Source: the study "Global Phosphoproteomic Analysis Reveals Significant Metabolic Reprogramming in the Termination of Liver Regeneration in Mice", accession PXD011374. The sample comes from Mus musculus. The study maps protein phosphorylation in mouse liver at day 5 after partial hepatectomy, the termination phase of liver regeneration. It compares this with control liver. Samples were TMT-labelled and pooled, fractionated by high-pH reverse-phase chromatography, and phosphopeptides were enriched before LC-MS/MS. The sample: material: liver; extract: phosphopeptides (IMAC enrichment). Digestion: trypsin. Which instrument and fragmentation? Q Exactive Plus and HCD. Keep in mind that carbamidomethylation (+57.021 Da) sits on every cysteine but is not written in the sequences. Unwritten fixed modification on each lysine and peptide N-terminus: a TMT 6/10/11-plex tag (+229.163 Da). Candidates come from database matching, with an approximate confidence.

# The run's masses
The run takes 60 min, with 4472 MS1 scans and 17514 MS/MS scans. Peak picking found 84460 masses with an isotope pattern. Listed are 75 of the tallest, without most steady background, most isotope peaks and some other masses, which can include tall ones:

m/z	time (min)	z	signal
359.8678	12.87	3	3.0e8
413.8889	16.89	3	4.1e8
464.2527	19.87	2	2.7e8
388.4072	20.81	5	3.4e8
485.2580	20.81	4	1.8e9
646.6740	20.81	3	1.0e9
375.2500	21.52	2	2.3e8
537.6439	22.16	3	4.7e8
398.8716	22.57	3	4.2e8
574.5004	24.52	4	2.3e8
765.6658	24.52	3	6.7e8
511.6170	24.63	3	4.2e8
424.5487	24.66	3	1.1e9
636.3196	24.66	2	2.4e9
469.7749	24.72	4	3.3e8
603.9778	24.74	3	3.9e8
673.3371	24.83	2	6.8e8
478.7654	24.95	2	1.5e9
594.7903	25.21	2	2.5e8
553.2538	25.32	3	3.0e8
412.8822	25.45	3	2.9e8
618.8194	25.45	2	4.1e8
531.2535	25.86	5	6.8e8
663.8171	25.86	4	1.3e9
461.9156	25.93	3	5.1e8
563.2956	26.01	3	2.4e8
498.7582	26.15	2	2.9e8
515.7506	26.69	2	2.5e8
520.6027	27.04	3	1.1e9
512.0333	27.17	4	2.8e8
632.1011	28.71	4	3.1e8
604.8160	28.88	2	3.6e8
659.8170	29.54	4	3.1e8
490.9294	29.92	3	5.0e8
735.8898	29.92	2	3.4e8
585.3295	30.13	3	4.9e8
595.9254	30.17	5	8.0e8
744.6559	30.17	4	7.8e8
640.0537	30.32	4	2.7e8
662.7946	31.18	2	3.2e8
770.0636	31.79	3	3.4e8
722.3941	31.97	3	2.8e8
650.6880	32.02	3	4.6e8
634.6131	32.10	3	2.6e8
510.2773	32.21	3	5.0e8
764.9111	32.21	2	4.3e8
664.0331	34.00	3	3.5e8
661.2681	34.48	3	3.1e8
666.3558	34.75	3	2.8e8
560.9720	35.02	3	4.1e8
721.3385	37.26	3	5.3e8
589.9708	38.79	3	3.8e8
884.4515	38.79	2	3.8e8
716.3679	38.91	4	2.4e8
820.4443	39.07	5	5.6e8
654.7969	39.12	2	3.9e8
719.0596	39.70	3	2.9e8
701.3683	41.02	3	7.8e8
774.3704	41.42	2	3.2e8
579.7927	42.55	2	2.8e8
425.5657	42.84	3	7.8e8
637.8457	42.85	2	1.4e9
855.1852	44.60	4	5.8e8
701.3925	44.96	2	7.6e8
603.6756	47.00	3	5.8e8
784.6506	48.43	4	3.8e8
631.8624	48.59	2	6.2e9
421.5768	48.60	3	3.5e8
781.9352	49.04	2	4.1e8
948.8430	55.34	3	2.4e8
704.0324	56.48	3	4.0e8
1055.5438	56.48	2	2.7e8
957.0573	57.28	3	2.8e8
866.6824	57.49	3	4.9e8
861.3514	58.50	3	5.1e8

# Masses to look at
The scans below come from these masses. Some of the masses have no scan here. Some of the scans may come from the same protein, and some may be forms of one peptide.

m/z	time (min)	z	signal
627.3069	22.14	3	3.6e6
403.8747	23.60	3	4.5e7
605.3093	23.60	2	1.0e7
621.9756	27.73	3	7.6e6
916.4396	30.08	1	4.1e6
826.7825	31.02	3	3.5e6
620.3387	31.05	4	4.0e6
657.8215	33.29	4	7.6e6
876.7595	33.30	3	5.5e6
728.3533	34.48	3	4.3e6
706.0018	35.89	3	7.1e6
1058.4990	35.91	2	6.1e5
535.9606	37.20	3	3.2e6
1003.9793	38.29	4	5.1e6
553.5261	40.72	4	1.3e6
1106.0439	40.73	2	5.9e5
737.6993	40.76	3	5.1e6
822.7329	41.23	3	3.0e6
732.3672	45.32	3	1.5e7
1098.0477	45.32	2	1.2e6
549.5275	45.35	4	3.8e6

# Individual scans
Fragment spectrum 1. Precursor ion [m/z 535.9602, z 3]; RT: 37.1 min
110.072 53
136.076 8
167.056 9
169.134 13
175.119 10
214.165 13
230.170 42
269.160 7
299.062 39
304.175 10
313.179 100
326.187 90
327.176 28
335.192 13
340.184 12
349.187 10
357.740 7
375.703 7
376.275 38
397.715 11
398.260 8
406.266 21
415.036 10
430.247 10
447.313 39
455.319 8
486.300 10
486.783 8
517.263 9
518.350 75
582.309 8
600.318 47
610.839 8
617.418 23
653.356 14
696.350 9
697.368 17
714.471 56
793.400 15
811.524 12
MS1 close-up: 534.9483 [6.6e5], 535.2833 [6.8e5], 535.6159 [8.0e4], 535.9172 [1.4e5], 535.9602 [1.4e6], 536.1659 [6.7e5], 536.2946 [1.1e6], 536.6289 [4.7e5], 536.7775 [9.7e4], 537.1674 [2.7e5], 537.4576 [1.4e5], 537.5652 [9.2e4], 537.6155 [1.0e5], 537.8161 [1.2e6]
Match: AETS[+79.9663]PPPVAAK (moderate, 80%); AET[+79.9663]SPPPVAAK (very weak, 20%)
Protein: Cordon-bleu protein-like 1 (Cobll1, Q3UMF0)
What each peak is, assuming the first: 376.275 -> y1; 447.313 -> y2; 518.350 -> y3; 617.418 -> y4; 714.471 -> y5; 357.740 -> y5^2+; 811.524 -> y6; 406.266 -> y6^2+; 430.247 -> b2; 600.318 -> b4-H3PO4; 697.368 -> b5-H3PO4; 230.170 -> cleaved tag

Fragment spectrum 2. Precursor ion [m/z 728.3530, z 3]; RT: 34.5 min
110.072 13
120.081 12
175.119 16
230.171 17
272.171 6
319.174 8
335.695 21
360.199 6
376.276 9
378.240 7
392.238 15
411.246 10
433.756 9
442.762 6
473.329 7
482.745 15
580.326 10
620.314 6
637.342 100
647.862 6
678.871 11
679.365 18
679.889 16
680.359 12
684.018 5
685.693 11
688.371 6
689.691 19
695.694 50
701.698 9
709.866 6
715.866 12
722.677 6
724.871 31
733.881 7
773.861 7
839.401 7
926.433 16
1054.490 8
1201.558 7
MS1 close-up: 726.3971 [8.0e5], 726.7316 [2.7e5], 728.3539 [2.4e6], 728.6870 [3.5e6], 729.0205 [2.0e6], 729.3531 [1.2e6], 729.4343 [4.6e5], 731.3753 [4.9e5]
Match: RQSS[+79.9663]LTFQSSDPEHVR (moderate, 70%); RQS[+79.9663]SLTFQSSDPEHVR (very weak, 25%)
Protein: Cordon-bleu protein-like 1 (Cobll1, Q3UMF0)
What each peak is, assuming the first: 175.119 -> y1; 411.246 -> y3; 637.342 -> y5; 319.174 -> y5^2+; 839.401 -> y7; 926.433 -> y8; 1054.490 -> y9; 1201.558 -> y10; 773.861 -> b11^2+; 620.314 -> y5-NH3; 335.695 -> b4-H3PO4^2+; 392.238 -> b5-H3PO4^2+; 442.762 -> b6-H3PO4^2+; 482.745 -> b6-H2O^2+; 580.326 -> b8-H3PO4^2+; 724.871 -> b11-H3PO4^2+; 695.694 -> p-H3PO4^3+; 722.677 -> p-NH3^3+; 110.072 -> imm H; 120.081 -> imm F; 230.171 -> cleaved tag

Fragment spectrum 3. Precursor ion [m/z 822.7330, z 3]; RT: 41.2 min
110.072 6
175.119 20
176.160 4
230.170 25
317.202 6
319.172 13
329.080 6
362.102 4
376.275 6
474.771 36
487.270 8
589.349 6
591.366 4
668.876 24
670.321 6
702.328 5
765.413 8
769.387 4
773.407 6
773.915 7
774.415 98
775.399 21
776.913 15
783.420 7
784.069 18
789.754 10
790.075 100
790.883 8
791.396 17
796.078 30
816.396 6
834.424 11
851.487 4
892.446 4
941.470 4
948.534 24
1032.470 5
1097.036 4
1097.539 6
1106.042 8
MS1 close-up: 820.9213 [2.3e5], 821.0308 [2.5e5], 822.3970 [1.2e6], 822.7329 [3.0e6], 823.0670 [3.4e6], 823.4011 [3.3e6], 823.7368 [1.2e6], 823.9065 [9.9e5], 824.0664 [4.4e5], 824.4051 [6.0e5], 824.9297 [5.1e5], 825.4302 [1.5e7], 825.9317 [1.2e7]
Match: STS[+79.9663]VDDTDKSSSEAIMVR (weak, 60%); ST[+79.9663]SVDDTDKSSSEAIMVR (very weak, 25%)
Protein: Cordon-bleu protein-like 1 (Cobll1, Q3UMF0)
What each peak is, assuming the first: 175.119 -> y1; 589.349 -> y5; 668.876 -> y10^2+; 776.913 -> y12^2+; 834.424 -> y13^2+; 941.470 -> y15^2+; 317.202 -> b1; 487.270 -> b3-H3PO4; 816.396 -> b6-H3PO4; 1032.470 -> b8-H3PO4; 790.075 -> p-H3PO4^3+; 230.170 -> cleaved tag

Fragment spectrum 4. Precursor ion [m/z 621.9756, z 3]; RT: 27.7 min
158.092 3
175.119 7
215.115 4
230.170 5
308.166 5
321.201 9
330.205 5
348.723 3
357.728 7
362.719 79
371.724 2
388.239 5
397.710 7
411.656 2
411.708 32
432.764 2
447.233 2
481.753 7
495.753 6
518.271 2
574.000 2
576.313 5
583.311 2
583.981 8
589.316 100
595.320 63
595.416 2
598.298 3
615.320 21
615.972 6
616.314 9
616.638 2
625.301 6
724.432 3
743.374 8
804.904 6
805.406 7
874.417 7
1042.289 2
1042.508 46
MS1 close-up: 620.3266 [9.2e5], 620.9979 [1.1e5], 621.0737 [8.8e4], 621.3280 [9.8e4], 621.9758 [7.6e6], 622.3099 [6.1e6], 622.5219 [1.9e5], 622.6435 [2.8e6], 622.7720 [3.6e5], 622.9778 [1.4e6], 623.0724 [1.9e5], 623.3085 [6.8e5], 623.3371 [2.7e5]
Match: SAPRT[+79.9663]PAMQPAGSAGR (very strong, 99%)
Protein: a variant or close relative of Cordon-bleu protein-like 1 (Cobll1, Q3UMF0)
What each peak is: 175.119 -> y1; 447.233 -> y5; 518.271 -> y6; 615.320 -> y7; 308.166 -> y7^2+; 743.374 -> y8; 874.417 -> y9; 1042.508 -> y11; 388.239 -> b2; 321.201 -> b4^2+; 411.708 -> b5^2+; 495.753 -> b7^2+; 625.301 -> b9^2+; 158.092 -> y1-NH3; 215.115 -> y2-NH3; 598.298 -> y7-NH3; 724.432 -> b5-H3PO4; 362.719 -> b5-H3PO4^2+; 576.313 -> b9-H3PO4^2+; 589.316 -> p-H3PO4^3+; 615.972 -> p-H2O^3+; 230.170 -> cleaved tag

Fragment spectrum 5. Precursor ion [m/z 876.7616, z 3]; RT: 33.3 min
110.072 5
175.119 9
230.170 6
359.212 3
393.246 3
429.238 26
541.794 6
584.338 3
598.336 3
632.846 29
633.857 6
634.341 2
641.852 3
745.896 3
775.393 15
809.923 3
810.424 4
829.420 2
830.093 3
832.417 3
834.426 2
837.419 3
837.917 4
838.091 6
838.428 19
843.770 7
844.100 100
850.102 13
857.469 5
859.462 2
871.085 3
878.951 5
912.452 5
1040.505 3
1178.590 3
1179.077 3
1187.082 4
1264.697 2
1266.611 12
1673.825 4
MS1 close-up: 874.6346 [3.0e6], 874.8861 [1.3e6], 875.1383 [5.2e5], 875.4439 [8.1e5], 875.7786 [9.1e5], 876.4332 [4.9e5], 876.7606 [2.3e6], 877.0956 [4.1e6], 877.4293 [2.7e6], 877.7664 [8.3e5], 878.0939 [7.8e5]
Match: EVQRDPQLS[+79.9663]PEQHPSSLSER (strong, 90%)
Protein: Cordon-bleu protein-like 1 (Cobll1, Q3UMF0)
What each peak is: 175.119 -> y1; 775.393 -> y7; 912.452 -> y8; 1040.505 -> y9; 1266.611 -> y11; 359.212 -> b1; 857.469 -> b5; 429.238 -> b5^2+; 541.794 -> b7^2+; 598.336 -> b8^2+; 1673.825 -> y15-H3PO4; 837.419 -> y15-H3PO4^2+; 1264.697 -> b9-H3PO4; 632.846 -> b9-H3PO4^2+; 745.896 -> b11-H3PO4^2+; 809.923 -> b12-H3PO4^2+; 1178.590 -> b19-H3PO4^2+; 844.100 -> p-H3PO4^3+; 871.085 -> p-NH3^3+; 110.072 -> imm H; 230.170 -> cleaved tag; 810.424 -> b12-H3PO4^2+ 13C; 837.917 -> y15-H3PO4^2+ 13C

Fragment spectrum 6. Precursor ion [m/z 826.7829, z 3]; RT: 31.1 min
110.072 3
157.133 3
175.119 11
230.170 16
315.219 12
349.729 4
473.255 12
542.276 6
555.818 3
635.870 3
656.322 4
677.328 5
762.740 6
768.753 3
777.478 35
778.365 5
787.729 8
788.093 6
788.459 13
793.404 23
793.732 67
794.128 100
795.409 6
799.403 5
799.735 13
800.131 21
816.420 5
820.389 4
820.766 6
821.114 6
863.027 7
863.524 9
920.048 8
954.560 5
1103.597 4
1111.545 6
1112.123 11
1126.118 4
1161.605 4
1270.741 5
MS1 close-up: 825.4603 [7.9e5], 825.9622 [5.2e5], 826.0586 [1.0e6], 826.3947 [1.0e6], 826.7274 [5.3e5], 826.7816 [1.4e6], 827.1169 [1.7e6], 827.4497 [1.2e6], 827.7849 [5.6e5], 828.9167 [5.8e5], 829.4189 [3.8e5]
Match: QDS[+79.9663]NPKPKPSNEITR (strong, 90%)
Protein: Cordon-bleu protein-like 1 (Cobll1, Q3UMF0)
What each peak is: 175.119 -> y1; 816.420 -> y7; 1270.741 -> y9; 635.870 -> y9^2+; 863.027 -> y11^2+; 920.048 -> y12^2+; 473.255 -> b2; 799.403 -> y7-NH3; 954.560 -> y13-H3PO4^2+; 542.276 -> b3-H3PO4; 656.322 -> b4-H3PO4; 555.818 -> b6-H3PO4^2+; 794.128 -> p-H3PO4^3+; 821.114 -> p-NH3^3+; 230.170 -> cleaved tag; 863.524 -> y11^2+ 13C

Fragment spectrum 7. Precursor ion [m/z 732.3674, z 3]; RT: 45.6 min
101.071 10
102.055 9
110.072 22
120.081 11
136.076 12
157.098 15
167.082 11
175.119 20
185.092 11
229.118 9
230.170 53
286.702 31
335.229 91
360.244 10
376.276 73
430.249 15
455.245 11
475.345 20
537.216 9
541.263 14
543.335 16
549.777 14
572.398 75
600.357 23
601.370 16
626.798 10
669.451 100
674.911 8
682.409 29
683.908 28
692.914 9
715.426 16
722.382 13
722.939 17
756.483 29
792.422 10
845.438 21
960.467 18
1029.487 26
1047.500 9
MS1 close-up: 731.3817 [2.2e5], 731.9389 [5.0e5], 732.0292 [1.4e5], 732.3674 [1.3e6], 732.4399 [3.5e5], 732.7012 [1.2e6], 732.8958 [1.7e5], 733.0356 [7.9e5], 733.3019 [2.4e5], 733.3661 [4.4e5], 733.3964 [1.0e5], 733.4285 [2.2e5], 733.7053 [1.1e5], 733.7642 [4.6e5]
Match: AELGMNDSPS[+79.9663]QSPPVK (moderate, 70%); AELGMNDS[+79.9663]PSQSPPVK (very weak, 25%)
Protein: Acetyl-coenzyme A synthetase, cytoplasmic (Acss2, Q9QXG4)
What each peak is, assuming the first: 376.276 -> y1; 475.345 -> y2; 572.398 -> y3; 286.702 -> y3^2+; 669.451 -> y4; 335.229 -> y4^2+; 756.483 -> y5; 430.249 -> b2; 543.335 -> b3; 600.357 -> b4; 845.438 -> b6; 960.467 -> b7; 1047.500 -> b8; 1029.487 -> b8-H2O; 157.098 -> internal SP-CO; 167.082 -> internal SP-H2O; 185.092 -> internal SP; 101.071 -> imm Q; 102.055 -> imm E; 230.170 -> cleaved tag

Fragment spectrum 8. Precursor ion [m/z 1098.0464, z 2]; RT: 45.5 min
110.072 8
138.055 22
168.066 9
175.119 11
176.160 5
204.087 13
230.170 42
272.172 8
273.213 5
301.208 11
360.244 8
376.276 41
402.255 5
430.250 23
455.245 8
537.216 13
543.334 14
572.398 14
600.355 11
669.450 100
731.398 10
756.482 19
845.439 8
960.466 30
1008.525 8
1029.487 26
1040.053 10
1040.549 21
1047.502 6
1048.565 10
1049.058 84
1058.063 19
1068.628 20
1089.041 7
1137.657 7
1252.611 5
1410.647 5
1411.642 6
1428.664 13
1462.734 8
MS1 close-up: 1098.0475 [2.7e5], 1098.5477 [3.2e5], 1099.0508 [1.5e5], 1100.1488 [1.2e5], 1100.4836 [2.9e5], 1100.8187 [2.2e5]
Match: AELGMNDS[+79.9663]PSQSPPVK (strong, 95%)
Protein: Acetyl-coenzyme A synthetase, cytoplasmic (Acss2, Q9QXG4)
What each peak is: 376.276 -> y1; 572.398 -> y3; 669.450 -> y4; 756.482 -> y5; 1068.628 -> y8; 301.208 -> b1; 430.250 -> b2; 543.334 -> b3; 600.355 -> b4; 731.398 -> b5; 845.439 -> b6; 960.466 -> b7; 1137.657 -> y9-H3PO4; 1029.487 -> b8-H3PO4; 1428.664 -> b12-H3PO4; 273.213 -> a1; 402.255 -> a2; 1049.058 -> p-H3PO4^2+; 1089.041 -> p-H2O^2+; 230.170 -> cleaved tag

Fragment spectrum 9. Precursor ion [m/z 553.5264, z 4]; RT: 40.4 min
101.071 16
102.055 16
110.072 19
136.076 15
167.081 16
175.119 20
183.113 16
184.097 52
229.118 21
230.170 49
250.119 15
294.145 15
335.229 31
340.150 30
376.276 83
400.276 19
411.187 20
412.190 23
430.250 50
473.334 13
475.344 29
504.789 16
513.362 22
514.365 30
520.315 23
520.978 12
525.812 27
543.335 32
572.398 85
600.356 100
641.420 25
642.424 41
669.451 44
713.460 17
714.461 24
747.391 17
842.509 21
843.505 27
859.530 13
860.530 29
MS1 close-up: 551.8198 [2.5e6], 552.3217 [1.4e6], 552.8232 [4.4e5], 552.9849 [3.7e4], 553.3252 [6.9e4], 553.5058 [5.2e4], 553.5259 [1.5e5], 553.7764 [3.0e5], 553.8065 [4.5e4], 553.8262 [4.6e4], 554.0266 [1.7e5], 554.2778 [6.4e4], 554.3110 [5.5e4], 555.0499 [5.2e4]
Compared with scan 8, this peptide measures about 16.00 Da heavier. Recurring here: that scan's b2, b3, b4, y1, y3 and y4. Moved by the same mass: scan 8's b5 to 747.391.
Match: AELGM[+15.9949]NDSPSQS[+79.9663]PPVK (weak, 55%); AELGM[+15.9949]NDS[+79.9663]PSQSPPVK (very weak, 25%); AELGM[+15.9949]NDSPS[+79.9663]QSPPVK (very weak, 15%)
Protein: Acetyl-coenzyme A synthetase, cytoplasmic (Acss2, Q9QXG4)
What each peak is, assuming the first: 376.276 -> y1; 475.344 -> y2; 572.398 -> y3; 669.451 -> y4; 335.229 -> y4^2+; 430.250 -> b2; 543.335 -> b3; 600.356 -> b4; 747.391 -> b5; 525.812 -> y8-H3PO4^2+; 101.071 -> imm Q; 102.055 -> imm E; 230.170 -> cleaved tag

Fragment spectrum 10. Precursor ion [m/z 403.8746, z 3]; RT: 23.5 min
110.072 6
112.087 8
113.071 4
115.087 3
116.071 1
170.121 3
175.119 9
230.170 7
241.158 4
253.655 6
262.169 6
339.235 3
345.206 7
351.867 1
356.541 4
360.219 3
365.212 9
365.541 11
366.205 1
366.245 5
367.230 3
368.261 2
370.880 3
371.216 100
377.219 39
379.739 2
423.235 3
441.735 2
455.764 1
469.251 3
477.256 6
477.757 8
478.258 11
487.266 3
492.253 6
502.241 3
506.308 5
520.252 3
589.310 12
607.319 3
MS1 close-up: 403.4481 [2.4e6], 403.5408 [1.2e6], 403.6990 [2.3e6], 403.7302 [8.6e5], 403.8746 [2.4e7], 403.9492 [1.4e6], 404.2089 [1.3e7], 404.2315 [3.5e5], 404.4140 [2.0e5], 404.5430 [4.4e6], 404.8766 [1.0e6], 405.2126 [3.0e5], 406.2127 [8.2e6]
Match: HRPS[+79.9663]FTR (strong, 95%)
Protein: Cordon-bleu protein-like 1 (Cobll1, Q3UMF0)
What each peak is: 175.119 -> y1; 423.235 -> y3; 367.230 -> b1; 262.169 -> b2^2+; 492.253 -> y4-H3PO4; 589.310 -> y5-H3PO4; 506.308 -> b2-NH3; 253.655 -> b2-NH3^2+; 345.206 -> b4-H3PO4^2+; 339.235 -> a1; 371.216 -> p-H3PO4^3+; 110.072 -> imm H; 112.087 -> imm R-NH3; 230.170 -> cleaved tag

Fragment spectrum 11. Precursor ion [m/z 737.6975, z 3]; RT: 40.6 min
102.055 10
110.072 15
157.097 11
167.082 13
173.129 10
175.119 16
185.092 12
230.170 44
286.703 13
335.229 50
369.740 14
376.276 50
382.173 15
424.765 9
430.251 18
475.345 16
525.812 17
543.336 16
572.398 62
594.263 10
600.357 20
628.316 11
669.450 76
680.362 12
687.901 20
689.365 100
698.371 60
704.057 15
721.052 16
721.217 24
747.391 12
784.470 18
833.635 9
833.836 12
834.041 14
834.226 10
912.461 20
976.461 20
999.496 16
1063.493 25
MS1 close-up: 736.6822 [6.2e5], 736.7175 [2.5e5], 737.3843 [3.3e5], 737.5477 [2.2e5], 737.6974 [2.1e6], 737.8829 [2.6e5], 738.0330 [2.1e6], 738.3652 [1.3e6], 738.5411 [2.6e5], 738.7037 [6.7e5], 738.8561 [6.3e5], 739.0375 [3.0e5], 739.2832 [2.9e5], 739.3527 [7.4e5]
Against scan 8, this peptide measures about 15.99 Da heavier. Recurring here: that scan's b2, b3, b4, y1, y3 and y4. Shifted by that mass: scan 8's b5 to 747.391, b7 to 976.461.
Match: AELGM[+15.9949]NDSPSQS[+79.9663]PPVK (strong, 90%); AELGM[+15.9949]NDSPS[+79.9663]QSPPVK (very weak, 5%)
Protein: Acetyl-coenzyme A synthetase, cytoplasmic (Acss2, Q9QXG4)
What each peak is, assuming the first: 376.276 -> y1; 475.345 -> y2; 572.398 -> y3; 286.703 -> y3^2+; 669.450 -> y4; 335.229 -> y4^2+; 430.251 -> b2; 543.336 -> b3; 600.357 -> b4; 747.391 -> b5; 976.461 -> b7; 1063.493 -> b8; 369.740 -> y5-H3PO4^2+; 525.812 -> y8-H3PO4^2+; 912.461 -> b7-CH4SO; 999.496 -> b8-CH4SO; 157.097 -> internal SP-CO; 167.082 -> internal SP-H2O; 185.092 -> internal SP; 102.055 -> imm E; 230.170 -> cleaved tag

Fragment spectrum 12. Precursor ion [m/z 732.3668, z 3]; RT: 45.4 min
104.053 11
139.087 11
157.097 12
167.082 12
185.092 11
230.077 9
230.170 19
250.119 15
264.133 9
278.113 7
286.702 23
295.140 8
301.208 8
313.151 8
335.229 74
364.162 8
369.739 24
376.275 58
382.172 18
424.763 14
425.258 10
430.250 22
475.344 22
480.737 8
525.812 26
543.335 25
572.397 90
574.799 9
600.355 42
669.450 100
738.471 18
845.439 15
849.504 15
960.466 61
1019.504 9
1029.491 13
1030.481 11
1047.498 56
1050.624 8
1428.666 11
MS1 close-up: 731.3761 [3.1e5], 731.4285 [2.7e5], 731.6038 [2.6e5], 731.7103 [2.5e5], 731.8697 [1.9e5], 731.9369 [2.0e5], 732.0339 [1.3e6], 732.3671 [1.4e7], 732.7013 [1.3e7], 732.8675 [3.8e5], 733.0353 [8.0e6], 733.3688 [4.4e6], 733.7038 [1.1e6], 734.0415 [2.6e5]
Same neutral mass as scan 8, at another charge and at about the same time. A modification may sit on another residue here, which would move the fragments between the two sites. The peaks in common include scan 8's b2, b3, b4, b6, b7, y1, y3 and y4.
Match: AELGMNDSPSQS[+79.9663]PPVK (very strong, 98%)
Protein: Acetyl-coenzyme A synthetase, cytoplasmic (Acss2, Q9QXG4)
What each peak is: 376.275 -> y1; 475.344 -> y2; 572.397 -> y3; 286.702 -> y3^2+; 669.450 -> y4; 335.229 -> y4^2+; 574.799 -> y8^2+; 301.208 -> b1; 430.250 -> b2; 543.335 -> b3; 600.355 -> b4; 845.439 -> b6; 960.466 -> b7; 1047.498 -> b8; 738.471 -> y5-H3PO4; 369.739 -> y5-H3PO4^2+; 1050.624 -> y8-H3PO4; 525.812 -> y8-H3PO4^2+; 1029.491 -> b8-H2O; 1428.666 -> b12-H3PO4; 1019.504 -> a8; 157.097 -> internal SP-CO; 167.082 -> internal SP-H2O; 185.092 -> internal SP; 230.077 -> internal ND; 295.140 -> internal PSQ-H2O; 313.151 -> internal PSQ; 104.053 -> imm M; 230.170 -> cleaved tag

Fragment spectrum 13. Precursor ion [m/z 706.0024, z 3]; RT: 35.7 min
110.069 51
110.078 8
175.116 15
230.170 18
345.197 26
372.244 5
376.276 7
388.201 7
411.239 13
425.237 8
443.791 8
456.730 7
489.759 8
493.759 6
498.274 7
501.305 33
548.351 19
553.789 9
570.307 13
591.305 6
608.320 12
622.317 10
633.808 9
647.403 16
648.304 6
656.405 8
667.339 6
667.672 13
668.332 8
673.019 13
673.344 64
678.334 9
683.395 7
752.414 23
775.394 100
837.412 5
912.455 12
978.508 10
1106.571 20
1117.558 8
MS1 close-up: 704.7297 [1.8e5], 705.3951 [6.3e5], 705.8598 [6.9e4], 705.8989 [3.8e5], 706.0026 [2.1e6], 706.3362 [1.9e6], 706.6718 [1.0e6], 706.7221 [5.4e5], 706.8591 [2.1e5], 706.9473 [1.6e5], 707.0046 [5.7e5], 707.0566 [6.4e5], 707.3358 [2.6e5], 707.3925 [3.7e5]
Relative to scan 5, the neutral mass is about 512.28 Da lighter. Shared peaks include scan 5's y1, y7 and y8. Shifted by that mass: scan 5's b5 to 345.197 (b1 here).
Match: DPQLS[+79.9663]PEQHPSSLSER (very strong, 99%)
Protein: Cordon-bleu protein-like 1 (Cobll1, Q3UMF0)
What each peak is: 175.116 -> y1; 591.305 -> y5; 678.334 -> y6; 775.394 -> y7; 388.201 -> y7^2+; 912.455 -> y8; 456.730 -> y8^2+; 633.808 -> y11^2+; 345.197 -> b1; 570.307 -> b3; 683.395 -> b4; 837.412 -> y15-H3PO4^2+; 752.414 -> b5-H3PO4; 978.508 -> b7-H3PO4; 1106.571 -> b8-H3PO4; 622.317 -> b9-H3PO4^2+; 673.344 -> p-H3PO4^3+; 110.069 -> imm H; 230.170 -> cleaved tag

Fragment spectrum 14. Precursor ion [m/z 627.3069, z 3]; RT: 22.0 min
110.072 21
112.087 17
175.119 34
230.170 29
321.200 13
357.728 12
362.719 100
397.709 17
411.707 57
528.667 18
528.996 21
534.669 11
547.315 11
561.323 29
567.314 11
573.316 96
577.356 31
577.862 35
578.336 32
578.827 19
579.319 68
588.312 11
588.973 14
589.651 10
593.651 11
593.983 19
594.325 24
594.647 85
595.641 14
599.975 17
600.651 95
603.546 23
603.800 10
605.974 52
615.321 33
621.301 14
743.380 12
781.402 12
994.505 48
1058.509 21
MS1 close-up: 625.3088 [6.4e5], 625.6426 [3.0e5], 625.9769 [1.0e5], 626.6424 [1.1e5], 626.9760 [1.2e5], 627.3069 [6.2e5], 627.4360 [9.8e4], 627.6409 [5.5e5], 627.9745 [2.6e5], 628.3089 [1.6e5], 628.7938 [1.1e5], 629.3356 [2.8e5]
Relative to scan 4, the neutral mass is about 15.99 Da heavier. The peaks in common include scan 4's b4^2+, b5^2+, y1, y7 and y8. Moved by the same mass: that scan's y11 to 1058.509.
Match: SAPRT[+79.9663]PAM[+15.9949]QPAGSAGR (strong, 85%); none of these (very weak, 15%)
Protein: a variant or close relative of Cordon-bleu protein-like 1 (Cobll1, Q3UMF0)
What each peak is: 175.119 -> y1; 615.321 -> y7; 743.380 -> y8; 1058.509 -> y11; 321.200 -> b4^2+; 411.707 -> b5^2+; 994.505 -> y11-CH4SO; 362.719 -> b5-H3PO4^2+; 594.647 -> p-H3PO4^3+; 605.974 -> p-CH4SO^3+; 621.301 -> p-H2O^3+; 112.087 -> imm R-NH3; 230.170 -> cleaved tag

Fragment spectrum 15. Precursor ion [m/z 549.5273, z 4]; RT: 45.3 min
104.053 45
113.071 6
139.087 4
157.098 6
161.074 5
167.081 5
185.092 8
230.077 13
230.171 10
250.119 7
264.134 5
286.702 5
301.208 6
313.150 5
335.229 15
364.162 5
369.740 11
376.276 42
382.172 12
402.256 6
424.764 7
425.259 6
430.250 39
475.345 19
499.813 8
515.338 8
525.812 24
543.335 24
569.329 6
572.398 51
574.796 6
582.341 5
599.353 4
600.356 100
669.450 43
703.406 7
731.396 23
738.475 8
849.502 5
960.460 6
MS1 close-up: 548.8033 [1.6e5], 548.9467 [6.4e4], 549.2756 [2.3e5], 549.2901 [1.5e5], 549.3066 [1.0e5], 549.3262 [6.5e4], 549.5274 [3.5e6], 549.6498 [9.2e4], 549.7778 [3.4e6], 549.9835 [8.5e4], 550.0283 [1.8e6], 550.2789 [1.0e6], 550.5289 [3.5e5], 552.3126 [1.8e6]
Same neutral mass as scan 12, in a different charge state and at about the same time. Shared peaks include scan 12's b7, y1, y2, y3, y3^2+, y4, y4^2+ and y8^2+.
Match: AELGMNDSPSQS[+79.9663]PPVK (strong, 95%)
Protein: Acetyl-coenzyme A synthetase, cytoplasmic (Acss2, Q9QXG4)
What each peak is: 376.276 -> y1; 475.345 -> y2; 572.398 -> y3; 286.702 -> y3^2+; 669.450 -> y4; 335.229 -> y4^2+; 574.796 -> y8^2+; 301.208 -> b1; 430.250 -> b2; 543.335 -> b3; 600.356 -> b4; 731.396 -> b5; 960.460 -> b7; 738.475 -> y5-H3PO4; 369.740 -> y5-H3PO4^2+; 525.812 -> y8-H3PO4^2+; 569.329 -> y9-H3PO4^2+; 582.341 -> b4-H2O; 402.256 -> a2; 515.338 -> a3; 703.406 -> a5; 157.098 -> internal SP-CO; 167.081 -> internal SP-H2O; 185.092 -> internal SP; 230.077 -> internal ND; 313.150 -> internal PSQ; 104.053 -> imm M; 230.171 -> cleaved tag

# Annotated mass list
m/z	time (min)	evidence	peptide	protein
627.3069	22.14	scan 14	SAPRT[+79.9663]PAM[+15.9949]QPAGSAGR	a variant or close relative of Cobll1
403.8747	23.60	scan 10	HRPS[+79.9663]FTR	Cobll1
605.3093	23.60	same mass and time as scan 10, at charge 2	HRPS[+79.9663]FTR	Cobll1
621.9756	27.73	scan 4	SAPRT[+79.9663]PAMQPAGSAGR	a variant or close relative of Cobll1
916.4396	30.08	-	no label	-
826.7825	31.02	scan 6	QDS[+79.9663]NPKPKPSNEITR	Cobll1
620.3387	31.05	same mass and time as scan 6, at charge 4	QDS[+79.9663]NPKPKPSNEITR	Cobll1
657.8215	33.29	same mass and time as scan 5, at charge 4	EVQRDPQLS[+79.9663]PEQHPSSLSER	Cobll1
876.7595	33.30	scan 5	EVQRDPQLS[+79.9663]PEQHPSSLSER	Cobll1
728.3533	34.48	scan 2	RQSS[+79.9663]LTFQSSDPEHVR (site uncertain)	Cobll1
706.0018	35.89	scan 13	DPQLS[+79.9663]PEQHPSSLSER	Cobll1
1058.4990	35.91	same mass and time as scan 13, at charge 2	DPQLS[+79.9663]PEQHPSSLSER	Cobll1
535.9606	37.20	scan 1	AETS[+79.9663]PPPVAAK (site uncertain)	Cobll1
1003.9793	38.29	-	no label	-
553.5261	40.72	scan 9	AELGM[+15.9949]NDSPSQS[+79.9663]PPVK (site uncertain)	Acss2
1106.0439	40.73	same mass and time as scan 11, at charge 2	AELGM[+15.9949]NDSPSQS[+79.9663]PPVK (site uncertain)	Acss2
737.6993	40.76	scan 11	AELGM[+15.9949]NDSPSQS[+79.9663]PPVK (site uncertain)	Acss2
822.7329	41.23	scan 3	STS[+79.9663]VDDTDKSSSEAIMVR (site uncertain)	Cobll1
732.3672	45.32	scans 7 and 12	AELGMNDSPSQS[+79.9663]PPVK	Acss2
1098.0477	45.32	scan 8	AELGMNDS[+79.9663]PSQSPPVK	Acss2
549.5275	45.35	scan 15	AELGMNDSPSQS[+79.9663]PPVK	Acss2

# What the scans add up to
- Scans 1, 2, 3, 4, 5, 6, 10, 13 and 14: 8 peptides of Cordon-bleu protein-like 1 (Cobll1, Q3UMF0) or of its close relatives.